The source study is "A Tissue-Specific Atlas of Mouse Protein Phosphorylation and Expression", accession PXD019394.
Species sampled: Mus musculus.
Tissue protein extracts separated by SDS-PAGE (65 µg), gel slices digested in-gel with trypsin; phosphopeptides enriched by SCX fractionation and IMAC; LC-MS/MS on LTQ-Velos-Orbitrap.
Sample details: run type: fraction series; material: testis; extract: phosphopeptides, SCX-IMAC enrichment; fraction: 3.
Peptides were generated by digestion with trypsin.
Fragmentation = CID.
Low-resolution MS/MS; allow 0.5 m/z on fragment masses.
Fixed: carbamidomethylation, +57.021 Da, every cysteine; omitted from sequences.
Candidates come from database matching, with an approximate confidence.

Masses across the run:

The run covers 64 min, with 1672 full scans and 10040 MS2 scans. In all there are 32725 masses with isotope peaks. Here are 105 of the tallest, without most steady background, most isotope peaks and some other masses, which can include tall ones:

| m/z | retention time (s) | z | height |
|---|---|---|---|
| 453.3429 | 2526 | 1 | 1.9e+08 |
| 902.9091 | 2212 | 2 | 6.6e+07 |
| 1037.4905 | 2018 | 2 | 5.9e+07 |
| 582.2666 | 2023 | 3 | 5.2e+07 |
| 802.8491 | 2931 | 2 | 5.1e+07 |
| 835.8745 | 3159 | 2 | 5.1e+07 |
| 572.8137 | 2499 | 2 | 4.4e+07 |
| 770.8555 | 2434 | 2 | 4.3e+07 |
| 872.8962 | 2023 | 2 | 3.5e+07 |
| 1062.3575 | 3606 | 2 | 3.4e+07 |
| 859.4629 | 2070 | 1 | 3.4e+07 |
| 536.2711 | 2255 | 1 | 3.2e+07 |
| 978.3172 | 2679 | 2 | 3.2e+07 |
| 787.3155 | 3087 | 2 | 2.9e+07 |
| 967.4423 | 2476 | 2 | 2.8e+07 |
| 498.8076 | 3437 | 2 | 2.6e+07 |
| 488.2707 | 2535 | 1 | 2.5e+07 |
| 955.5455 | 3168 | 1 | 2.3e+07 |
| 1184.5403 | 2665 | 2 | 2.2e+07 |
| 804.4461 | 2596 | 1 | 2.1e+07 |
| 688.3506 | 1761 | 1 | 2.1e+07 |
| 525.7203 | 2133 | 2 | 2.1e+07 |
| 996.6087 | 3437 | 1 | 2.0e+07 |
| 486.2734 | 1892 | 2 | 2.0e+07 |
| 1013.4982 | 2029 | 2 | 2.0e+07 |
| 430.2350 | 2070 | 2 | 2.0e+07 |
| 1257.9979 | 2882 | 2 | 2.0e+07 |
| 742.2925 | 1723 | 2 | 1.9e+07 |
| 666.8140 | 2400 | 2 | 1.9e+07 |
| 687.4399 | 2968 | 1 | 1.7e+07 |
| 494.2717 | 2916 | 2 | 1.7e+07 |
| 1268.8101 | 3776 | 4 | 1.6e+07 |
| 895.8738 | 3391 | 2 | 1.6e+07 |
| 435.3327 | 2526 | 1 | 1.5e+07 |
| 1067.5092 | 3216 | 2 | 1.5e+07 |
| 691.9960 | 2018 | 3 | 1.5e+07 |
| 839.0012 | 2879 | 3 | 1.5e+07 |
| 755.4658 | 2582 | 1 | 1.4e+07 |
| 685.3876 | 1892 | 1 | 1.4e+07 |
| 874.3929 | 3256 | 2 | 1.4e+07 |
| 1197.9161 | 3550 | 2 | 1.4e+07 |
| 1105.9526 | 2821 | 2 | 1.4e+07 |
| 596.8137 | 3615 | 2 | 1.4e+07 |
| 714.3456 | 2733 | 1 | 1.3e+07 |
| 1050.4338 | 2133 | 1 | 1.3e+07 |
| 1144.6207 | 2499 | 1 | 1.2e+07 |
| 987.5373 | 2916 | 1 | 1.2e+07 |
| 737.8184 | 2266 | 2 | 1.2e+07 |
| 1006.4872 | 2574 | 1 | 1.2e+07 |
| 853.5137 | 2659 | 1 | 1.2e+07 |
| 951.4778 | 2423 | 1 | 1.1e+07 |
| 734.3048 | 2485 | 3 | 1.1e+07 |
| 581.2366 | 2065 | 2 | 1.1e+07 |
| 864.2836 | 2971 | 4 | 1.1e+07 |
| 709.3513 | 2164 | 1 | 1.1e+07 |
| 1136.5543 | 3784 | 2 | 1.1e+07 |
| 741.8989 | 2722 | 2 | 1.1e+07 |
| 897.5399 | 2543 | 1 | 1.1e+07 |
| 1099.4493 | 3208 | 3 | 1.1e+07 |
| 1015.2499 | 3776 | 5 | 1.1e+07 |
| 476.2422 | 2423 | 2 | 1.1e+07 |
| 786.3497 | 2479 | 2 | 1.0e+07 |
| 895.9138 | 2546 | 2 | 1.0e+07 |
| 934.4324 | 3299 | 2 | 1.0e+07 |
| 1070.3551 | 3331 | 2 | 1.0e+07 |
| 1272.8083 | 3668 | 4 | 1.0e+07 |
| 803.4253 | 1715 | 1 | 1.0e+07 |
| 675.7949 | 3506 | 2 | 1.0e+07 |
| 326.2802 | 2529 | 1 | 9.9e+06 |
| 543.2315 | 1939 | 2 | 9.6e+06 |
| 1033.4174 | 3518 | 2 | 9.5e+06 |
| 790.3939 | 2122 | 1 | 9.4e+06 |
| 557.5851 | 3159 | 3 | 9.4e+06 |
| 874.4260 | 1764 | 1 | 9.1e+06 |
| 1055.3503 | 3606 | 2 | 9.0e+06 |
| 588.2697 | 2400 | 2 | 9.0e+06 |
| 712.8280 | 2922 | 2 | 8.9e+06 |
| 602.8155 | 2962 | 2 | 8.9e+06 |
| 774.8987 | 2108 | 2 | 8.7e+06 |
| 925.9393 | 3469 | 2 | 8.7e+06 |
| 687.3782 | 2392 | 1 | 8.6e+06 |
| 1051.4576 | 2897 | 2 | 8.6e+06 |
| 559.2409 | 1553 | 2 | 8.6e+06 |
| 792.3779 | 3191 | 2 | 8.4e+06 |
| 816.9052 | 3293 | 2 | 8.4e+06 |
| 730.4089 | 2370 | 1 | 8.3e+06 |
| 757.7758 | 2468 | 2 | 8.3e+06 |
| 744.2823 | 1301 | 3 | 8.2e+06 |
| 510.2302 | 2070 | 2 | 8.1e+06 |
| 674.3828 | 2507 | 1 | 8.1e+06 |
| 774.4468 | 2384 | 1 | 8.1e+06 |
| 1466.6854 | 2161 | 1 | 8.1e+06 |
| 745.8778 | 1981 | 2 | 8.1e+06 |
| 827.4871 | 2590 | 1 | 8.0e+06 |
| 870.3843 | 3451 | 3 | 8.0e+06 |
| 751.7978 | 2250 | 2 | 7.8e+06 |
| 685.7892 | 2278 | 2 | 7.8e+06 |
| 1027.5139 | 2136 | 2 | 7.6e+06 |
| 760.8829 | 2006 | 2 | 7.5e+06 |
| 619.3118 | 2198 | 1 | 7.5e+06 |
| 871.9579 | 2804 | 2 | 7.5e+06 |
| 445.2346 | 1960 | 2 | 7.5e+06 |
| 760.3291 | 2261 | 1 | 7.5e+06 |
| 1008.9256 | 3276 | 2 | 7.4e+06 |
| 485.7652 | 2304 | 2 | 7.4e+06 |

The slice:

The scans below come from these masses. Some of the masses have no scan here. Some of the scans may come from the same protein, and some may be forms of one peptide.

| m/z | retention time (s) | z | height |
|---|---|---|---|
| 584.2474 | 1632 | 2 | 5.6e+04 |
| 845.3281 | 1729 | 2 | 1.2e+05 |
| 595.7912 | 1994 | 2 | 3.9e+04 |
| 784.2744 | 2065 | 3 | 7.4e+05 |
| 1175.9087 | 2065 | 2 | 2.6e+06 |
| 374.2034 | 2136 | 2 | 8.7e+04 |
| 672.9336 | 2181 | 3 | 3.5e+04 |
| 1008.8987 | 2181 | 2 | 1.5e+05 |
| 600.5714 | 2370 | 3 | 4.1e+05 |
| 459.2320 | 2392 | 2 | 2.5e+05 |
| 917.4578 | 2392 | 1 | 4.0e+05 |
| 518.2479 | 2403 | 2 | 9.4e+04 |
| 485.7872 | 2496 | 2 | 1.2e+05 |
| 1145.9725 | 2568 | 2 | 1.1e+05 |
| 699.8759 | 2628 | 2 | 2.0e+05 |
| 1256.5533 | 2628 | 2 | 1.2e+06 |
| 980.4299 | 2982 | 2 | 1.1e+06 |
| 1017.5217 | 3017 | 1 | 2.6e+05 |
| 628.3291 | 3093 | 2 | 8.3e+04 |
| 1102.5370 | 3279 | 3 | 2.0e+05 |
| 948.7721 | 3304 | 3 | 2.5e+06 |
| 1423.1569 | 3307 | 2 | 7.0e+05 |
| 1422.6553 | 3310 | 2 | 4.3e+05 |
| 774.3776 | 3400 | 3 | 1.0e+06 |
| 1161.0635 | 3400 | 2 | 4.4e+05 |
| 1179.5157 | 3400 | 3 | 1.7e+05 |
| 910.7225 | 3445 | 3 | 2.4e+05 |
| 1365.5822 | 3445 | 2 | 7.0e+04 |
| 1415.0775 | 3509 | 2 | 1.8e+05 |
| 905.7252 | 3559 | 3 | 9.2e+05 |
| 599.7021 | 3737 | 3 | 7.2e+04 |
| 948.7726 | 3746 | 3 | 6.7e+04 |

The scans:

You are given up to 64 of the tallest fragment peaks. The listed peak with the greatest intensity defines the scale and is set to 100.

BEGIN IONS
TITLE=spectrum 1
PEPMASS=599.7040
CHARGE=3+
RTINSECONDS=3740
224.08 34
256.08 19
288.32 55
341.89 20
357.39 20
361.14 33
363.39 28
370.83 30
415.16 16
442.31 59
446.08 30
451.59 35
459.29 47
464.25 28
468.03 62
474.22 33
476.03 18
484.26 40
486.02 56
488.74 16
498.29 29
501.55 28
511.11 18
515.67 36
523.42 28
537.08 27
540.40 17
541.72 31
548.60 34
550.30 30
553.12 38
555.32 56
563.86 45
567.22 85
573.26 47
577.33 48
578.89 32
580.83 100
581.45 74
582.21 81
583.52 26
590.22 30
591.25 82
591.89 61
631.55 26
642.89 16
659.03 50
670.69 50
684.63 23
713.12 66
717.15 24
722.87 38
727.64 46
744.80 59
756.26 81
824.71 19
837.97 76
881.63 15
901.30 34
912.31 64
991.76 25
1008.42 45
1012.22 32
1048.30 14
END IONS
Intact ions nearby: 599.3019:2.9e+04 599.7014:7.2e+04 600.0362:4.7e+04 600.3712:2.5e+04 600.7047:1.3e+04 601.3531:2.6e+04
Best match: no peptide assigned

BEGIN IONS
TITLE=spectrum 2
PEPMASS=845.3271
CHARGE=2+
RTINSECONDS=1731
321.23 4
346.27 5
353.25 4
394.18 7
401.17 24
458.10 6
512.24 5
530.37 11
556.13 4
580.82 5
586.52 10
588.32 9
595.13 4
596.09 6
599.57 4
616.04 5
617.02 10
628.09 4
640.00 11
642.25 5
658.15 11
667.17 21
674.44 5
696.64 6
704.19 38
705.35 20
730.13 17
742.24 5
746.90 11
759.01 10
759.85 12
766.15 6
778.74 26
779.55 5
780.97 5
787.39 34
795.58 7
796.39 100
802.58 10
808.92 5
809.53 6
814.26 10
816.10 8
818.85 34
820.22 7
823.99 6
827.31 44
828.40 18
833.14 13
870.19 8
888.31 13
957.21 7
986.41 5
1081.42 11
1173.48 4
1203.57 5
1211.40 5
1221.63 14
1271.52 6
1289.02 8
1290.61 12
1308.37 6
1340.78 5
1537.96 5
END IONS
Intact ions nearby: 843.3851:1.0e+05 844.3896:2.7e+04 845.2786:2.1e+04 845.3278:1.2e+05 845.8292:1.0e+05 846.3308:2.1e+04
Best match: S[Phospho]LTSSDDAESSEPER
Confidence: 75%
Could also be: SLTS[Phospho]SDDAESSEPER (confidence 10%)
Peak annotations (best match):
* 401.17 = y3
* 458.10 = b5-H3PO4
* 512.24 = y4-H2O
* 530.37 = y4
* 556.13 = b5
* 617.02 = y5
* 704.19 = y6
* 705.35 = y6 isotope
* 796.39 = prec-H3PO4^2+
* 833.14 = y7
* 888.31 = b9-H3PO4
* 986.41 = b9
* 1203.57 = y11-H2O
* 1221.63 = y11
* 1271.52 = b12-H2O
* 1308.37 = y12

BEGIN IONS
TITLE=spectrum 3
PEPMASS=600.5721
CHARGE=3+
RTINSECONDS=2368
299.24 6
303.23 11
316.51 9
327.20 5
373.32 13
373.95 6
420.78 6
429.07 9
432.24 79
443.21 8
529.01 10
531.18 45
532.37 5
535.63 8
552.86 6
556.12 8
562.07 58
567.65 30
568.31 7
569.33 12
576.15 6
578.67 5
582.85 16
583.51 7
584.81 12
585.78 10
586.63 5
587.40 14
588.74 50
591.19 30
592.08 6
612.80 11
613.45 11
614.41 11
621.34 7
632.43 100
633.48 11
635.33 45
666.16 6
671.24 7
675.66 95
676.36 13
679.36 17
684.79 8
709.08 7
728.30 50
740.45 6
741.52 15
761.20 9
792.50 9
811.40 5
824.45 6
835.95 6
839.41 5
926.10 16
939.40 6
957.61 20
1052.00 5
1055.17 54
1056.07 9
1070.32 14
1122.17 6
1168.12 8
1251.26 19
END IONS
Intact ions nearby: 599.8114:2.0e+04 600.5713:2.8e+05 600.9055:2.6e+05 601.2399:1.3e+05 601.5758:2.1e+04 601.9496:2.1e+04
Best match: YYS[Phospho]DSDDELTVEQR
Confidence: 55%
Could also be: YYSDS[Phospho]DDELTVEQR (confidence 35%)
Peak annotations (best match):
* 303.23 = y2
* 316.51 = y5^2+
* 327.20 = b2
* 373.32 = y6^2+
* 432.24 = y3
* 531.18 = y4
* 532.37 = y4 isotope
* 535.63 = b9-H3PO4^2+
* 552.86 = y9^2+
* 584.81 = b9^2+
* 587.40 = y10-H2O^2+
* 591.19 = b4-H2O
* 592.08 = b4-H2O isotope
* 632.43 = y5
* 633.48 = y5 isotope
* 635.33 = b10^2+
* 675.66 = b11-H2O^2+
* 684.79 = b11^2+
* 728.30 = y6-NH3 or y12-H2O^2+
* 926.10 = b7
* 1055.17 = b8
* 1056.07 = b8 isotope
* 1070.32 = b9-H3PO4
* 1168.12 = b9
* 1251.26 = b10-H2O

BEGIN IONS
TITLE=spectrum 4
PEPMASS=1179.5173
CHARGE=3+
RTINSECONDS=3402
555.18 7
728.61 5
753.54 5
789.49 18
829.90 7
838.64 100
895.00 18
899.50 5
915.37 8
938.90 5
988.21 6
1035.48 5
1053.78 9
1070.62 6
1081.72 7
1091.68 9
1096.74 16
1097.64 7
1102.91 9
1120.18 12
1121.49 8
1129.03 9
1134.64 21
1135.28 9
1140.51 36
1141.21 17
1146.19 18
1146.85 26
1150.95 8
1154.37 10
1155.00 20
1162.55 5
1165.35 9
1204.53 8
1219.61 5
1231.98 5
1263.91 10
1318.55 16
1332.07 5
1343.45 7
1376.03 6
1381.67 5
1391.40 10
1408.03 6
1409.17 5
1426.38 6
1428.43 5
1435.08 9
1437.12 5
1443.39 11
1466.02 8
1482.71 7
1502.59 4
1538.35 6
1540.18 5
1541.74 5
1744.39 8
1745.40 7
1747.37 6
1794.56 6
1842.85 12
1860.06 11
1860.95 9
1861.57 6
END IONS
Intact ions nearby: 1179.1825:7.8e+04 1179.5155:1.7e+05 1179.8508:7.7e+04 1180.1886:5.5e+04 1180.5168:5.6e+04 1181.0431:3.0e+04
Best match: VEMGTS[Phospho]SQNDVDMSWIPQETLNQINKAS[Phospho]PR selected as M+1
Confidence: 30%
Could also be: VEMGTSS[Phospho]QNDVDMSWIPQETLNQINKAS[Phospho]PR selected as M+1 (confidence 30%); VEMGT[Phospho]SSQNDVDMSWIPQETLNQINKAS[Phospho]PR selected as M+1 (confidence 15%); VEMGTS[Phospho]SQNDVDMSWIPQET[Phospho]LNQINKASPR selected as M+1 (confidence 5%); something else (confidence 20%)
Peak annotations (best match):
* 789.49 = y14-H3PO4^2+
* 838.64 = y14^2+
* 895.00 = y15^2+
* 938.90 = y16-H3PO4^2+
* 988.21 = y16^2+
* 1140.51 = y29-H2O^3+ or y29-NH3^3+
* 1146.85 = prec-H3PO4^3+
* 1154.37 = y19^2+
* 1204.53 = y20^2+
* 1318.55 = y22^2+
* 1343.45 = b12
* 1426.38 = y24^2+

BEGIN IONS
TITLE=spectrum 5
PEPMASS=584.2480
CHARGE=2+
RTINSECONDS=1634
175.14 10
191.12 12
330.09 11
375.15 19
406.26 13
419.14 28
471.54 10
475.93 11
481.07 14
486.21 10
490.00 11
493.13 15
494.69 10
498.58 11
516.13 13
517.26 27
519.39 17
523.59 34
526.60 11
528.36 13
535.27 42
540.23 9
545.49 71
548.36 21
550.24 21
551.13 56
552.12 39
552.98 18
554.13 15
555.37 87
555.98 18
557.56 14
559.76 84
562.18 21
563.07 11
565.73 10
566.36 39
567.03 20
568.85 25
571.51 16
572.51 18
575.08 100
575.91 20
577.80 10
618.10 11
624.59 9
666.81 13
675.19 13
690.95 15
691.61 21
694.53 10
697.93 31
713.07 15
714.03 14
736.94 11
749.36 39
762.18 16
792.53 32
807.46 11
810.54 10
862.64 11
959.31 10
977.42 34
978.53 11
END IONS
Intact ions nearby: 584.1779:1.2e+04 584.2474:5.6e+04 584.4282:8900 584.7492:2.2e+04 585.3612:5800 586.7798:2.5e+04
Best match: [Carbamyl]-M[Oxidation]DIQAGSACR
Confidence: 90%
Could also be: n/a
Peak annotations:
* 175.14 = y1
* 191.12 = b1
* 375.15 = y7^2+
* 406.26 = y3
* 419.14 = b3
* 493.13 = y4
* 550.24 = y5
* 575.08 = prec-H2O^2+
* 618.10 = b5
* 675.19 = b6
* 749.36 = y7
* 762.18 = b7
* 977.42 = y9
* 978.53 = y9 isotope

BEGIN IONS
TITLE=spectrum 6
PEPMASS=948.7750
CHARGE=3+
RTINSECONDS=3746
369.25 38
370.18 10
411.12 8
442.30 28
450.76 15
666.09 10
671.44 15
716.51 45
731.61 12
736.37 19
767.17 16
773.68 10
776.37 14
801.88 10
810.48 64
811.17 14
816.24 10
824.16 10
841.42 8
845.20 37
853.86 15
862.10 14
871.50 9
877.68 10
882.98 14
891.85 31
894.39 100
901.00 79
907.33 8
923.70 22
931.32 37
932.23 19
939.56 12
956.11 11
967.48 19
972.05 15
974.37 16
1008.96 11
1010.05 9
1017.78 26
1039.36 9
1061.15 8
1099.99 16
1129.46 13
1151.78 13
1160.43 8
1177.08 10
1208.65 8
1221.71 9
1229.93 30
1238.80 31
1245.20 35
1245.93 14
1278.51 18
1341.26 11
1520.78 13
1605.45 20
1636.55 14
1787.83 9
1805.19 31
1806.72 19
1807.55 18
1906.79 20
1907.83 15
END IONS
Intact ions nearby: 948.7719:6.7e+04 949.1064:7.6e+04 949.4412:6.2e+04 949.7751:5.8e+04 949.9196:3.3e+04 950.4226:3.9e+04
Best match: EIIPDS[Phospho]PMDVDEALTVTQPESQPPR
Confidence: 85%
Could also be: EIIPDSPMDVDEALT[Phospho]VTQPESQPPR (confidence 5%)
Peak annotations (best match):
* 369.25 = y3
* 370.18 = y3 isotope
* 810.48 = y7
* 845.20 = b15-H2O^2+
* 853.86 = b15^2+
* 894.39 = b16-H2O^2+
* 1008.96 = b18-H2O^2+
* 1017.78 = b19-H3PO4^2+ or b18^2+
* 1039.36 = y9
* 1221.71 = y11-H2O
* 1238.80 = b22^2+
* 1245.20 = y22^2+
* 1787.83 = b16-H2O
* 1906.79 = b17
* 1907.83 = b17 isotope

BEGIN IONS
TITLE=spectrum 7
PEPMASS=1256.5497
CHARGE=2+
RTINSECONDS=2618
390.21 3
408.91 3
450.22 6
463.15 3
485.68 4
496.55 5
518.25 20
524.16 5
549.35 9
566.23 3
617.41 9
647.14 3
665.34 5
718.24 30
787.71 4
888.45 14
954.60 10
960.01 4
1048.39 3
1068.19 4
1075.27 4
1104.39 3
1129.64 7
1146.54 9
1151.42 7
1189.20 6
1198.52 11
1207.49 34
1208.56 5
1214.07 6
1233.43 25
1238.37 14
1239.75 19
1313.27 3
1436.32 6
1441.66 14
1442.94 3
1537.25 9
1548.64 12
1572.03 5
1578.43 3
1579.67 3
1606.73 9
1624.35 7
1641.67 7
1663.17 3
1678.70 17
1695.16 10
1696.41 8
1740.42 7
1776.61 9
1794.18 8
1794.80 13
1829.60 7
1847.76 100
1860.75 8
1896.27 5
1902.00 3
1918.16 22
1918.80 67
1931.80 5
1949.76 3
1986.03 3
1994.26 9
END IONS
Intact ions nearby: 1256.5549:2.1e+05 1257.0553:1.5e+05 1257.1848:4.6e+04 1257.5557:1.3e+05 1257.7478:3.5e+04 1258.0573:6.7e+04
Best match: SS[Phospho]PEIAPSDVTDESEAVTVAGNEK
Confidence: 80%
Could also be: S[Phospho]SPEIAPSDVTDESEAVTVAGNEK (confidence 10%)
Peak annotations (best match):
* 390.21 = y3
* 463.15 = b4-H2O
* 518.25 = y5
* 566.23 = a5
* 617.41 = y6 or y12^2+
* 647.14 = b6-H2O
* 665.34 = b6
* 718.24 = y7
* 888.45 = y9
* 960.01 = y19^2+
* 1104.39 = y11
* 1129.64 = y22^2+
* 1146.54 = b11-H2O
* 1207.49 = prec-H3PO4^2+
* 1233.43 = y12
* 1548.64 = y15
* 1606.73 = b15-H2O
* 1624.35 = b15
* 1776.61 = b17-H2O
* 1794.80 = b17
* 1847.76 = y18
* 1918.80 = y19

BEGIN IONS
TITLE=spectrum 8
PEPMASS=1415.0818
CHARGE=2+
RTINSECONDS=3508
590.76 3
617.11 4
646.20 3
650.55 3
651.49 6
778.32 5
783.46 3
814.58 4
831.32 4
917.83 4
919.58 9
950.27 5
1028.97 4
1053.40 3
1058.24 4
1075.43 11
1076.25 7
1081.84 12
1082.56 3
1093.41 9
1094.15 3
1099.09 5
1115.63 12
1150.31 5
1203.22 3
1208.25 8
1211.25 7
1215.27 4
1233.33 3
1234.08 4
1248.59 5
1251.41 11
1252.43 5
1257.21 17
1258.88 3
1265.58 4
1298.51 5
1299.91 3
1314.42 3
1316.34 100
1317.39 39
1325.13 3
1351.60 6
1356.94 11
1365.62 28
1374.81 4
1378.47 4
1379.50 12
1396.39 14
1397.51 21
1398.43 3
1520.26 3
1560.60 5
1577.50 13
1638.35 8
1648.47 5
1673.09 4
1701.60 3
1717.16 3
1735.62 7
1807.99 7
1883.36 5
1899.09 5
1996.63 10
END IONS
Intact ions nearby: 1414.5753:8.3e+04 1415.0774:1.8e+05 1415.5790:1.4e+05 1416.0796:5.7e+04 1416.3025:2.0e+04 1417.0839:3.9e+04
Best match: EADPSNFANFSAYPS[Phospho]EEDMIEWAK selected as M+1
Confidence: 98%
Could also be: n/a
Peak annotations:
* 646.20 = y5
* 1075.43 = b10-H2O
* 1093.41 = b10
* 1150.31 = y9
* 1233.33 = b12-H2O
* 1251.41 = b12
* 1252.43 = b12 isotope
* 1257.21 = y21^2+
* 1265.58 = y22-H3PO4^2+
* 1314.42 = y22^2+
* 1316.34 = y11-H3PO4
* 1365.62 = prec-H3PO4^2+
* 1396.39 = b13-H2O or y11-H2O
* 1397.51 = b13-NH3
* 1398.43 = b13-NH3 isotope
* 1577.50 = y12
* 1648.47 = y13
* 1735.62 = y14
* 1996.63 = y16

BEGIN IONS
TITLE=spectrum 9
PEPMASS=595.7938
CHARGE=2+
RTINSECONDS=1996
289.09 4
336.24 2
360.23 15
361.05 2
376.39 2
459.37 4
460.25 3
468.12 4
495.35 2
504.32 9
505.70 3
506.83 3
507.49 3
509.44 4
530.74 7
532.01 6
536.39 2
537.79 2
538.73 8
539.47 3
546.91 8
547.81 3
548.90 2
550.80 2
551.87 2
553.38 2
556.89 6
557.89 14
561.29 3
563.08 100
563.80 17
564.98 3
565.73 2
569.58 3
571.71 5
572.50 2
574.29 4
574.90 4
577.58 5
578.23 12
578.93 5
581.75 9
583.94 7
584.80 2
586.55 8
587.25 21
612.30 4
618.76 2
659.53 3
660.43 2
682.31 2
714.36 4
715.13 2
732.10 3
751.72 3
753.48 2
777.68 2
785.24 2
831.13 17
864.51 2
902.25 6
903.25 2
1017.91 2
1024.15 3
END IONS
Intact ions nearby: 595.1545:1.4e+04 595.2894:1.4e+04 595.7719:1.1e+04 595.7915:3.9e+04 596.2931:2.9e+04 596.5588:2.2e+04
Best match: [Carbamyl]-ASSNESLVANR
Confidence: 85%
Could also be: something else (confidence 15%)
Peak annotations:
* 360.23 = y3
* 361.05 = y3 isotope
* 532.01 = b5
* 538.73 = y10^2+
* 732.10 = b7
* 831.13 = b8

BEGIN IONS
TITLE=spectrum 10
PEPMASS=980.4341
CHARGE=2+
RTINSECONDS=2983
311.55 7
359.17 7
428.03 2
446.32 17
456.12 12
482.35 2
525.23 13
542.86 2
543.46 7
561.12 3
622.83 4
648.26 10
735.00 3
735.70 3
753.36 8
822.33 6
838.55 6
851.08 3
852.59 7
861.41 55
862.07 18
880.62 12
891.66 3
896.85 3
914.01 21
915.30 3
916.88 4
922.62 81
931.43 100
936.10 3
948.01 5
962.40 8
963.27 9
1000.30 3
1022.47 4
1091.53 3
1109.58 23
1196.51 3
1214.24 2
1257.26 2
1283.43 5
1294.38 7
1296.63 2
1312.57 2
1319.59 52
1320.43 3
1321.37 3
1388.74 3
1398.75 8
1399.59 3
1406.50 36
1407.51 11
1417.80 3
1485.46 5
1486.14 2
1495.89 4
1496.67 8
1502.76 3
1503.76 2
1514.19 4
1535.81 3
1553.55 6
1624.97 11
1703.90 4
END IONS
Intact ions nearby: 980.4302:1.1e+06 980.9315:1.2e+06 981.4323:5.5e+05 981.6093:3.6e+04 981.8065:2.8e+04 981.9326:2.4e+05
Best match: S[Phospho]APAFSPISCTLSDSPSR
Confidence: 99%
Could also be: n/a
Peak annotations:
* 359.17 = y3
* 446.32 = y4
* 456.12 = b5-H3PO4
* 561.12 = y5
* 648.26 = y6
* 753.36 = b8-H3PO4
* 861.41 = y16^2+
* 931.43 = prec-H3PO4^2+
* 1000.30 = b10-H3PO4
* 1022.47 = y9
* 1091.53 = y10-H2O
* 1109.58 = y10
* 1294.38 = b12-H2O
* 1312.57 = b12
* 1319.59 = y12
* 1320.43 = y12 isotope
* 1388.74 = y13-H2O
* 1406.50 = y13
* 1407.51 = y13 isotope
* 1496.67 = b14-H2O
* 1535.81 = y14-H2O
* 1553.55 = y14
* 1624.97 = y15
* 1703.90 = y16-H2O

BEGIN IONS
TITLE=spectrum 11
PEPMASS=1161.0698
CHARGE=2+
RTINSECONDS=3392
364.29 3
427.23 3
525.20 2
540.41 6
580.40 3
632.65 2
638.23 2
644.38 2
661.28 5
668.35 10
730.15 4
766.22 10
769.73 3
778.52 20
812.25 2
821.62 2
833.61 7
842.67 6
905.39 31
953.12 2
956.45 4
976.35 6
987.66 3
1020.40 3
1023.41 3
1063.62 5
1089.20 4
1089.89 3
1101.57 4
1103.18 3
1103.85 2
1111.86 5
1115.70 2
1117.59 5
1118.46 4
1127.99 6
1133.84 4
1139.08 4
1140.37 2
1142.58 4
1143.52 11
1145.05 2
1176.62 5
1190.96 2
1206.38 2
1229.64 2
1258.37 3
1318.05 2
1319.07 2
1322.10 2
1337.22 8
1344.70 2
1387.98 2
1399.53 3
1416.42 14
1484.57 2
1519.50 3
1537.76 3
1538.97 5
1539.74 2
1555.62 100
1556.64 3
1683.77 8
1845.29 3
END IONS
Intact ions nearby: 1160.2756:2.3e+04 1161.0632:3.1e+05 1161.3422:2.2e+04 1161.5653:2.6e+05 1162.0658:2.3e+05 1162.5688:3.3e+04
Best match: S[Phospho]IEDLQPPNALSAPFTNSLAR
Confidence: 99%
Could also be: n/a
Peak annotations:
* 427.23 = b4-H3PO4
* 525.20 = b4
* 540.41 = b5-H3PO4
* 638.23 = b5
* 661.28 = y6
* 668.35 = b6-H3PO4
* 766.22 = b6
* 778.52 = y15^2+
* 905.39 = y8
* 956.45 = y18^2+
* 1063.62 = y10
* 1176.62 = y11
* 1229.64 = y12-H2O
* 1258.37 = b11
* 1344.70 = y13-NH3
* 1399.53 = b13-NH3
* 1416.42 = b13
* 1537.76 = y15-H2O
* 1555.62 = y15
* 1556.64 = y15 isotope
* 1683.77 = y16

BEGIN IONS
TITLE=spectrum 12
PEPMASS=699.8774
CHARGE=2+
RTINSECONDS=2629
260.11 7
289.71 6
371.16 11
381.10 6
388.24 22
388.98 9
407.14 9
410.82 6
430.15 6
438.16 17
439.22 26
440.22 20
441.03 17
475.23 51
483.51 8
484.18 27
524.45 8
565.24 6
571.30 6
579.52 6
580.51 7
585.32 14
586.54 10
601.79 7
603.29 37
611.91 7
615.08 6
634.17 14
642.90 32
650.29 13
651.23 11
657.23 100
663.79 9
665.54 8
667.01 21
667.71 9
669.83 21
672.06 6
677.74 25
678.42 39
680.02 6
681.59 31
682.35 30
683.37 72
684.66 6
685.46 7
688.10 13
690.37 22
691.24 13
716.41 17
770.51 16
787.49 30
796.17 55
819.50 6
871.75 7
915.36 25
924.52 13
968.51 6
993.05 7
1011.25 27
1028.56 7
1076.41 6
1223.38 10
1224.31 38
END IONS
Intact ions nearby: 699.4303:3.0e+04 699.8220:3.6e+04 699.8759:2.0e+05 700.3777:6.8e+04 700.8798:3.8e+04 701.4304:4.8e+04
Best match: [Carbamyl]-AQQIQALQSNVR
Confidence: 90%
Could also be: n/a
Peak annotations:
* 371.16 = b3
* 388.24 = y3
* 475.23 = y4
* 484.18 = b4
* 585.32 = y5-H2O
* 603.29 = y5
* 642.90 = y11^2+
* 683.37 = b6
* 716.41 = y6
* 787.49 = y7
* 796.17 = b7
* 915.36 = y8
* 924.52 = b8
* 1028.56 = y9

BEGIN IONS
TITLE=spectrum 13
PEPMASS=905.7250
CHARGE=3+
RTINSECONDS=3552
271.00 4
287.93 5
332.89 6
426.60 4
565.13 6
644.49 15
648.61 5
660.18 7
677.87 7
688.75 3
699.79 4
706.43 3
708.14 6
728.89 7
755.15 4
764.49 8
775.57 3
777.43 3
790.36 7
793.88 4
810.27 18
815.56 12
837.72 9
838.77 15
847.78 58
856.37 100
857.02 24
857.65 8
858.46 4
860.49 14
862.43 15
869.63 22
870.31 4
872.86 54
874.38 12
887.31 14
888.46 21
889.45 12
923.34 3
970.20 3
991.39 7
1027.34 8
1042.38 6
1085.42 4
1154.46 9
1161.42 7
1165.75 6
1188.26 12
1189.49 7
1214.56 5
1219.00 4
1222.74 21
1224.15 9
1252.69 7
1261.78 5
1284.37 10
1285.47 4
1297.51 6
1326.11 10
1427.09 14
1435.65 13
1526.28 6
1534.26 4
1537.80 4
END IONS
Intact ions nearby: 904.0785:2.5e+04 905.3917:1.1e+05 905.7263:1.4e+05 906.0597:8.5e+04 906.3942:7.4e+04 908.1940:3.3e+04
Best match: NGVLPDCLTDGADVVS[Phospho]DLEQEEMK selected as M+1
Confidence: 85%
Could also be: N[Deamidated]GVLPDCLTDGADVVS[Phospho]DLEQEEMK (confidence 5%)
Peak annotations (best match):
* 271.00 = b3
* 332.89 = y5^2+
* 644.49 = y10^2+
* 815.56 = y14^2+
* 838.77 = b16-H2O^2+ or b16-NH3^2+
* 847.78 = b16^2+
* 856.37 = b17-H3PO4^2+
* 869.63 = b8
* 874.38 = y16-H3PO4^2+
* 888.46 = y7-H2O
* 889.45 = y7-H2O isotope
* 923.34 = y16^2+
* 1085.42 = b10
* 1154.46 = b21^2+
* 1188.26 = y9
* 1219.00 = b22^2+
* 1222.74 = y21^2+
* 1284.37 = b23^2+

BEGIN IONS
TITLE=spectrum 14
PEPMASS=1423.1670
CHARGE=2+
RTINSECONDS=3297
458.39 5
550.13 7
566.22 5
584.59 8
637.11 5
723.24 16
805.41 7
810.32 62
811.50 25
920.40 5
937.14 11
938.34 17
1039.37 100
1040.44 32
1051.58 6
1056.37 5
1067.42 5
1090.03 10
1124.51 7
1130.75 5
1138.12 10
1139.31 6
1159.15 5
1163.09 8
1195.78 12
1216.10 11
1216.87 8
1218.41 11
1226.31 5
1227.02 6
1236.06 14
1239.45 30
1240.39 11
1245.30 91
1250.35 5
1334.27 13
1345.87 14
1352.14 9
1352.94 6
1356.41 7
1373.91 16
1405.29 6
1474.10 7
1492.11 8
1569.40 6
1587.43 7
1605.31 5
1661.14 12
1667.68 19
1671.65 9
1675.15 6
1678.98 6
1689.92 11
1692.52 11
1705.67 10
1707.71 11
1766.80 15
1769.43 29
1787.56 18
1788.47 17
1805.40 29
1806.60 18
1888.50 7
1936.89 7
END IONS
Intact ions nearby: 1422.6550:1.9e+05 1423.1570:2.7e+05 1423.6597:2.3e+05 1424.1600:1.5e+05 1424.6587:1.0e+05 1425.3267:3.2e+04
Best match: EIIPDS[Phospho]PMDVDEALTVTQPESQPPR selected as M+1
Confidence: 99%
Could also be: n/a
Peak annotations:
* 550.13 = b5-H2O
* 566.22 = y5-H2O
* 637.11 = b6-H3PO4
* 810.32 = y7
* 811.50 = y7 isotope
* 920.40 = y8-H2O
* 938.34 = y8
* 1039.37 = y9
* 1040.44 = y9 isotope
* 1090.03 = y20-H3PO4^2+
* 1236.06 = y22-H2O^2+
* 1239.45 = y11
* 1240.39 = y11 isotope
* 1245.30 = y22^2+
* 1373.91 = prec-H3PO4^2+
* 1587.43 = b14-H2O
* 1667.68 = y15
* 1707.71 = b16-H3PO4
* 1766.80 = y16
* 1787.56 = b16-H2O
* 1788.47 = b16-H2O isotope
* 1936.89 = b18-H3PO4

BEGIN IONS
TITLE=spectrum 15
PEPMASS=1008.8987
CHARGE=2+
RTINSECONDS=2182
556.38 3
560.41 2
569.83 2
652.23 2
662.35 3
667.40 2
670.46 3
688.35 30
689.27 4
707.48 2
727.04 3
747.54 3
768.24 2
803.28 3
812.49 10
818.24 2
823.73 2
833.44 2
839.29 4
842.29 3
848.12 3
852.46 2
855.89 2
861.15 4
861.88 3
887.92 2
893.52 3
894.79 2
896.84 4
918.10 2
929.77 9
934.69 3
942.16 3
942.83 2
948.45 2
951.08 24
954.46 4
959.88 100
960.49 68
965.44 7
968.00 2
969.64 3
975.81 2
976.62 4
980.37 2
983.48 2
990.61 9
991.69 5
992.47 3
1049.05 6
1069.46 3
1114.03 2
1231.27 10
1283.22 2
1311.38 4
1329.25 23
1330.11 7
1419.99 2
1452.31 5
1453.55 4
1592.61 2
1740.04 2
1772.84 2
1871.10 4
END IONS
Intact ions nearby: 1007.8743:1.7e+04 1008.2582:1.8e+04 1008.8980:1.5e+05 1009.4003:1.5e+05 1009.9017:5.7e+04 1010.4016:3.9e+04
Best match: [Gln->pyro-Glu]-QIAGPDSES[Phospho]DHEPPSEMK
Confidence: 95%
Could also be: n/a
Peak annotations:
* 569.83 = y10-H3PO4^2+
* 670.46 = y6-H2O
* 688.35 = y6
* 689.27 = y6 isotope
* 727.04 = y12^2+
* 812.49 = y15-H3PO4^2+
* 896.84 = y16^2+
* 948.45 = b9
* 954.46 = y8
* 959.88 = prec-H3PO4^2+
* 965.44 = b10-H3PO4
* 1069.46 = y9
* 1231.27 = b12-H3PO4
* 1311.38 = b12-H2O
* 1329.25 = b12
* 1330.11 = b12 isotope
* 1592.61 = b15-H2O
* 1772.84 = b17-H3PO4

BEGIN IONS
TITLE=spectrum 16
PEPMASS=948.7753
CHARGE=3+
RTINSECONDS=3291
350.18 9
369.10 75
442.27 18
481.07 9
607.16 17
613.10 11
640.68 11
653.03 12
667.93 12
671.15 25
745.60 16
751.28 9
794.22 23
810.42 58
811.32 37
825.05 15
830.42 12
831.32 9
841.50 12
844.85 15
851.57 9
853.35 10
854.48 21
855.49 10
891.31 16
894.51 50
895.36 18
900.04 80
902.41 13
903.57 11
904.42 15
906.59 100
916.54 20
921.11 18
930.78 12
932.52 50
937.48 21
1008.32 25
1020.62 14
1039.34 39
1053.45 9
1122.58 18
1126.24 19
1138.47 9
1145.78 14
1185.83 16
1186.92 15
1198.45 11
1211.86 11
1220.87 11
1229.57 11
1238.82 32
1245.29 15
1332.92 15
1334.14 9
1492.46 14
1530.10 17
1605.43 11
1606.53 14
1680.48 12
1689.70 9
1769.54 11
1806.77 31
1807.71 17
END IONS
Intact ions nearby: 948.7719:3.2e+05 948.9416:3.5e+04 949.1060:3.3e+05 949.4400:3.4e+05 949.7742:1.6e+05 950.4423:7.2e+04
The same precursor as scan 6, but 8 min earlier. Recurring here: scan 6's b22^2+, y3, y7, y9 and y22^2+.
Best match: EIIPDS[Phospho]PMDVDEALTVTQPESQPPR
Confidence: 85%
Could also be: something else (confidence 15%)
Peak annotations:
* 369.10 = y3
* 667.93 = y12-H2O^2+
* 794.22 = b14-H2O^2+
* 810.42 = y7
* 811.32 = y7 isotope
* 844.85 = b15-H2O^2+
* 854.48 = b16-H3PO4^2+
* 894.51 = b16-H2O^2+
* 932.52 = y17-H2O^2+
* 1039.34 = y9
* 1138.47 = y10
* 1229.57 = b22-H2O^2+
* 1238.82 = b22^2+
* 1245.29 = y22^2+
* 1492.46 = b13
* 1605.43 = b14

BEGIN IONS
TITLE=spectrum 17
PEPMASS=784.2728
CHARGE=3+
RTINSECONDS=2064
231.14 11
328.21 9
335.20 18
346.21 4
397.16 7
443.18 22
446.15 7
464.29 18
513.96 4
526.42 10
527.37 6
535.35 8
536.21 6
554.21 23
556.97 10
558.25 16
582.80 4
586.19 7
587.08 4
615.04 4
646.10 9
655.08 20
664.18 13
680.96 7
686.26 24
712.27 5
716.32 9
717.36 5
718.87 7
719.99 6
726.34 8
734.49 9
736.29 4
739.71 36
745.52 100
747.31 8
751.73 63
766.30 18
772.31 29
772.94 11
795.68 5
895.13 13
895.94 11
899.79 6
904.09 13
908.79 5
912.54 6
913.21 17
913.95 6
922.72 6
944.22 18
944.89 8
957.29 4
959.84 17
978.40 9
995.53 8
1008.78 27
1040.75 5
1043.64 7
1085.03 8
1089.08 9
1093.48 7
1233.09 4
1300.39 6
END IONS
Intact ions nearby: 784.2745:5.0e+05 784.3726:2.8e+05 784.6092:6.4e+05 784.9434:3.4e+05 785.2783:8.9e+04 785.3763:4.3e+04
Best match: S[Phospho]DNEEEEEEEEEEEAESTK
Confidence: 99%
Could also be: n/a
Peak annotations:
* 231.14 = y2-NH3
* 328.21 = b5^2+
* 335.20 = y3
* 446.15 = y4-H2O
* 464.29 = y4
* 526.42 = y9^2+
* 535.35 = y5
* 586.19 = b9^2+
* 655.08 = b5
* 664.18 = y6
* 686.26 = b6-H3PO4
* 751.73 = prec-H3PO4^3+
* 766.30 = b6-H2O
* 895.13 = b7-H2O or b15-H3PO4^2+
* 899.79 = b14-H2O^2+
* 908.79 = b14^2+
* 913.21 = b7
* 944.22 = b8-H3PO4 or b15^2+
* 959.84 = b16-H3PO4^2+
* 1008.78 = b16^2+
* 1300.39 = b10

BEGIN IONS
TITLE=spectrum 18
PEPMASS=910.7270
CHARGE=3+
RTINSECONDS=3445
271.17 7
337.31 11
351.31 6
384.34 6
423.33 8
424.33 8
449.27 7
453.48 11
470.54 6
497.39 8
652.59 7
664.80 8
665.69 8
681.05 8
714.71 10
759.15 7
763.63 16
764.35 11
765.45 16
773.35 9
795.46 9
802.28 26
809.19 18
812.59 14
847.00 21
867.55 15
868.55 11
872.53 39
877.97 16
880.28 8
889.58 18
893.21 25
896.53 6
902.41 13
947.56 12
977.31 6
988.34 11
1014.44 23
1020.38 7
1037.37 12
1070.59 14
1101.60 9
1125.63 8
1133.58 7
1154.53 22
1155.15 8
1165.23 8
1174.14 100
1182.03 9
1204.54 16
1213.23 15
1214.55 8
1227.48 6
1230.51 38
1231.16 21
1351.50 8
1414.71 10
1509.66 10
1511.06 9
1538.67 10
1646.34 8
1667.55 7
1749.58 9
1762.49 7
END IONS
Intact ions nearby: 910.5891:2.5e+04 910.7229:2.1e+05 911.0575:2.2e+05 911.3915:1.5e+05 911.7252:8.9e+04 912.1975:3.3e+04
Best match: NGVLPDCLTDGADVVS[Phospho]DLEQEEM[Oxidation]K
Confidence: 90%
Could also be: n/a
Peak annotations:
* 271.17 = b3
* 384.34 = b4
* 423.33 = y3
* 664.80 = b13^2+
* 714.71 = b14^2+
* 759.15 = y12^2+
* 763.63 = b15^2+
* 809.19 = y6
* 877.97 = prec-H3PO4^3+
* 977.31 = b19-H3PO4^2+
* 988.34 = y17^2+
* 1020.38 = y8-NH3
* 1037.37 = y8
* 1154.53 = b21^2+
* 1174.14 = y20^2+
* 1204.54 = y9
* 1213.23 = b12
* 1230.51 = y21^2+

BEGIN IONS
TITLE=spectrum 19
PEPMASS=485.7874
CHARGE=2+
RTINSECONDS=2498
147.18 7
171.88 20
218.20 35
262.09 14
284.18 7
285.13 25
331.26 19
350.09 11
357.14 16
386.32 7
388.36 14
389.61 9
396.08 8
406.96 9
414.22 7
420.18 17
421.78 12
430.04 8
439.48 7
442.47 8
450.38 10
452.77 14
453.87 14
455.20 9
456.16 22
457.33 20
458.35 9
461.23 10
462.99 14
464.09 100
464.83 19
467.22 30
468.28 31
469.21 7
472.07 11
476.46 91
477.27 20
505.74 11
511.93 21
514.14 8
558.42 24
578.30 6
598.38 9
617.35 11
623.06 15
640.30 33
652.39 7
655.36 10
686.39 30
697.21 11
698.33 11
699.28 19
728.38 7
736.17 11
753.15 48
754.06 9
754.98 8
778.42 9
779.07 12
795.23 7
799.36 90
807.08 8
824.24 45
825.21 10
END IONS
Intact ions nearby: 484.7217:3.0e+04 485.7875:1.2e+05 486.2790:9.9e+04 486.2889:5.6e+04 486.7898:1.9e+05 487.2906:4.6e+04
Best match: [Carbamyl]-QLQQVIAK
Confidence: 85%
Could also be: something else (confidence 15%)
Peak annotations:
* 147.18 = y1
* 171.88 = b1
* 218.20 = y2
* 285.13 = b2
* 331.26 = y3
* 396.08 = b3-NH3
* 476.46 = prec-H2O^2+
* 558.42 = y5
* 640.30 = b5
* 686.39 = y6
* 753.15 = b6
* 754.06 = b6 isotope
* 799.36 = y7
* 824.24 = b7
* 825.21 = b7 isotope

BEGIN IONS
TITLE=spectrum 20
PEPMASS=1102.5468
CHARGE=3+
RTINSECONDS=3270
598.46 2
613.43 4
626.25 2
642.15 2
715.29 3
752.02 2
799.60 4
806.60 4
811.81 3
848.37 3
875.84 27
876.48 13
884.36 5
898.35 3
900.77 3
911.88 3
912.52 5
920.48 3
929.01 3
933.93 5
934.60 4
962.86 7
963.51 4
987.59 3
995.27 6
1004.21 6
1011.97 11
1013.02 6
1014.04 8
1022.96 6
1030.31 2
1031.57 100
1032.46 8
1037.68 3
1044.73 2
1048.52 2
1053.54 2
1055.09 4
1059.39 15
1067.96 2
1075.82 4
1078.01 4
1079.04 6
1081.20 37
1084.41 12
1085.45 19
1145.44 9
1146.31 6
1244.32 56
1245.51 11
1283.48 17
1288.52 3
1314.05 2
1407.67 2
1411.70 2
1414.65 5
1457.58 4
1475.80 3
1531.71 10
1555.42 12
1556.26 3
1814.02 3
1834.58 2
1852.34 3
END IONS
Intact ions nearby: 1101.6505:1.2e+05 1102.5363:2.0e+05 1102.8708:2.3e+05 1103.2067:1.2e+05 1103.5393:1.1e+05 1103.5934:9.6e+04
Best match: SS[Phospho]TRT[Phospho]PELIVPVDPELQPSTSTEQPVIPK
Confidence: 30%
Could also be: S[Phospho]STRT[Phospho]PELIVPVDPELQPSTSTEQPVIPK (confidence 25%); SST[Phospho]RT[Phospho]PELIVPVDPELQPSTSTEQPVIPK (confidence 15%); S[Phospho]S[Phospho]TRTPELIVPVDPELQPSTSTEQPVIPK (confidence 10%); something else (confidence 20%)
Peak annotations (best match):
* 875.84 = y16^2+
* 962.86 = b17-H3PO4^2+
* 1031.57 = y19^2+
* 1055.09 = b19-H3PO4^2+
* 1081.20 = y20^2+
* 1145.44 = b9 or b20-H2O^2+
* 1244.32 = b10
* 1245.51 = b10 isotope
* 1283.48 = y12
* 1411.70 = y13
* 1457.58 = b13-H3PO4
* 1475.80 = y26^2+
* 1531.71 = b27^2+
* 1555.42 = b13
* 1556.26 = b13 isotope

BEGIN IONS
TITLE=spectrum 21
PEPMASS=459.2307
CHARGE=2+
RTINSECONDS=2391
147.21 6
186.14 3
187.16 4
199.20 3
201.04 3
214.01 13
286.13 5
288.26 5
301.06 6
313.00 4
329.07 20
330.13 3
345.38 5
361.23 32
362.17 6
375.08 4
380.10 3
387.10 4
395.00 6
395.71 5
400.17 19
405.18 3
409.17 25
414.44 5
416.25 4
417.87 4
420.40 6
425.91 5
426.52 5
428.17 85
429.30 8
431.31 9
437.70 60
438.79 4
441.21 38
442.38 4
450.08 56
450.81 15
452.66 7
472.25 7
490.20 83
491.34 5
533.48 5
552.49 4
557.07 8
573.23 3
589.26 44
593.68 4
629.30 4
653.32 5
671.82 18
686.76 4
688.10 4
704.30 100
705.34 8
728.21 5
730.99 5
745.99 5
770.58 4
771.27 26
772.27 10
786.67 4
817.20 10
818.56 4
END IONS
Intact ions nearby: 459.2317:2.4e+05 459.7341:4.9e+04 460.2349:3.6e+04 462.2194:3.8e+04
Best match: [Carbamyl]-GLDVEDVK
Confidence: 90%
Could also be: n/a
Peak annotations:
* 186.14 = a2
* 214.01 = b2
* 301.06 = a3
* 329.07 = b3
* 361.23 = y3
* 362.17 = y3 isotope
* 400.17 = a4 or y7-H2O^2+
* 409.17 = y7^2+
* 428.17 = b4
* 429.30 = b4 isotope
* 450.08 = prec-H2O^2+
* 472.25 = y4-H2O
* 490.20 = y4
* 491.34 = y4 isotope
* 557.07 = b5
* 589.26 = y5
* 704.30 = y6
* 705.34 = y6 isotope
* 771.27 = b7
* 772.27 = b7 isotope
* 817.20 = y7

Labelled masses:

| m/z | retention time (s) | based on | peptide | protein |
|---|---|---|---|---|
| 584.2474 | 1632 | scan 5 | [Carbamyl]-M[Oxidation]DIQAGSACR | Fabp9 |
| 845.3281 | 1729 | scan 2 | S[Phospho]LTSSDDAESSEPER (site uncertain) | Bod1l |
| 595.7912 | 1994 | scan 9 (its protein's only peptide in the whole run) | [Carbamyl]-ASSNESLVANR | Tmpo (rests on one peptide) |
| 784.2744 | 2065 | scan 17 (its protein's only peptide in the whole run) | S[Phospho]DNEEEEEEEEEEEAESTK | Cers3 (rests on one peptide) |
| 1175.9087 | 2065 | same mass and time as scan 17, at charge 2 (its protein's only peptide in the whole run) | S[Phospho]DNEEEEEEEEEEEAESTK | Cers3 (rests on one peptide) |
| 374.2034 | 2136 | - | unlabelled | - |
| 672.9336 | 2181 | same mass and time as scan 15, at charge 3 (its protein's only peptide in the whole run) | [Gln->pyro-Glu]-QIAGPDSES[Phospho]DHEPPSEMK | Ncapg (rests on one peptide) |
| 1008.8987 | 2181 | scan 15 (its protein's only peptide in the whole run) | [Gln->pyro-Glu]-QIAGPDSES[Phospho]DHEPPSEMK | Ncapg (rests on one peptide) |
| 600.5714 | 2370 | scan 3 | YYS[Phospho]DSDDELTVEQR (site uncertain) | Bod1l |
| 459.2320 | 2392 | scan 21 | [Carbamyl]-GLDVEDVK | Ddx5 (or a close relative) |
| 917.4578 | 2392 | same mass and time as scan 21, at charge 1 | [Carbamyl]-GLDVEDVK | Ddx5 (or a close relative) |
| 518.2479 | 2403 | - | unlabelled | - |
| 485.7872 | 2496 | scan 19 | [Carbamyl]-QLQQVIAK | Fga |
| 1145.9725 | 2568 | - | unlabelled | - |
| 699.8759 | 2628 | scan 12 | [Carbamyl]-AQQIQALQSNVR | Fga |
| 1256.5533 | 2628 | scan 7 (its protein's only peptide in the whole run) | SS[Phospho]PEIAPSDVTDESEAVTVAGNEK (site uncertain) | Eps15 (rests on one peptide) |
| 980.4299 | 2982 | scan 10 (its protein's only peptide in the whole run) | S[Phospho]APAFSPISCTLSDSPSR | Agbl5 (rests on one peptide) |
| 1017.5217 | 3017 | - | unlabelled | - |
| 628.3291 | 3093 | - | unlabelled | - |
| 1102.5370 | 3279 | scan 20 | SS[Phospho]TRT[Phospho]PELIVPVDPELQPSTSTEQPVIPK (only a guess) | Mdc1, if the peptide is right |
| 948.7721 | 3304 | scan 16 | EIIPDS[Phospho]PMDVDEALTVTQPESQPPR | Mdc1 |
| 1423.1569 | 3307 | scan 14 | EIIPDS[Phospho]PMDVDEALTVTQPESQPPR selected as M+1 | Mdc1 |
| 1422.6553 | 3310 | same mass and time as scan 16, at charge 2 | EIIPDS[Phospho]PMDVDEALTVTQPESQPPR | Mdc1 |
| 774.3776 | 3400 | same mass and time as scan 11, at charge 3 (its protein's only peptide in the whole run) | S[Phospho]IEDLQPPNALSAPFTNSLAR | Fmnl3 (rests on one peptide) |
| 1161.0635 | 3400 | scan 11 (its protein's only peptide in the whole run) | S[Phospho]IEDLQPPNALSAPFTNSLAR | Fmnl3 (rests on one peptide) |
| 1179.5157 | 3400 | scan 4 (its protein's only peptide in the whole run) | VEMGTS[Phospho]SQNDVDMSWIPQETLNQINKAS[Phospho]PR selected as M+1 (only a guess) | Ssr1, if the peptide is right (rests on one peptide) |
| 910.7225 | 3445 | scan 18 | NGVLPDCLTDGADVVS[Phospho]DLEQEEM[Oxidation]K | Cfap36 |
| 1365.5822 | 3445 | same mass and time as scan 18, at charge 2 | NGVLPDCLTDGADVVS[Phospho]DLEQEEM[Oxidation]K | Cfap36 |
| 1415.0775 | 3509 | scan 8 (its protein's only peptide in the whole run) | EADPSNFANFSAYPS[Phospho]EEDMIEWAK selected as M+1 | Eps15 (rests on one peptide) |
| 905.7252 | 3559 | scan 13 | NGVLPDCLTDGADVVS[Phospho]DLEQEEMK selected as M+1 | Cfap36 |
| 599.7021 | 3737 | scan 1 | unlabelled | - |
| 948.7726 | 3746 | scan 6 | EIIPDS[Phospho]PMDVDEALTVTQPESQPPR (site uncertain) | Mdc1 |

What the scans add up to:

- Scans 2 and 3: 2 peptides of Biorientation of chromosomes in cell division protein 1-like 1 (Bod1l, E9Q6J5). These scans cover residues 478-491 and 2888-2902 of its 3032 residues.
- Scans 7 and 8: 2 peptides of Epidermal growth factor receptor substrate 15 (Eps15, P42567). These scans cover residues 561-584 and 838-861 of its 897 residues.
- Scans 12 and 19: 2 peptides of Fibrinogen alpha chain (Fga, E9PV24). These scans cover residues 150-161 and 204-211 of its 789 residues.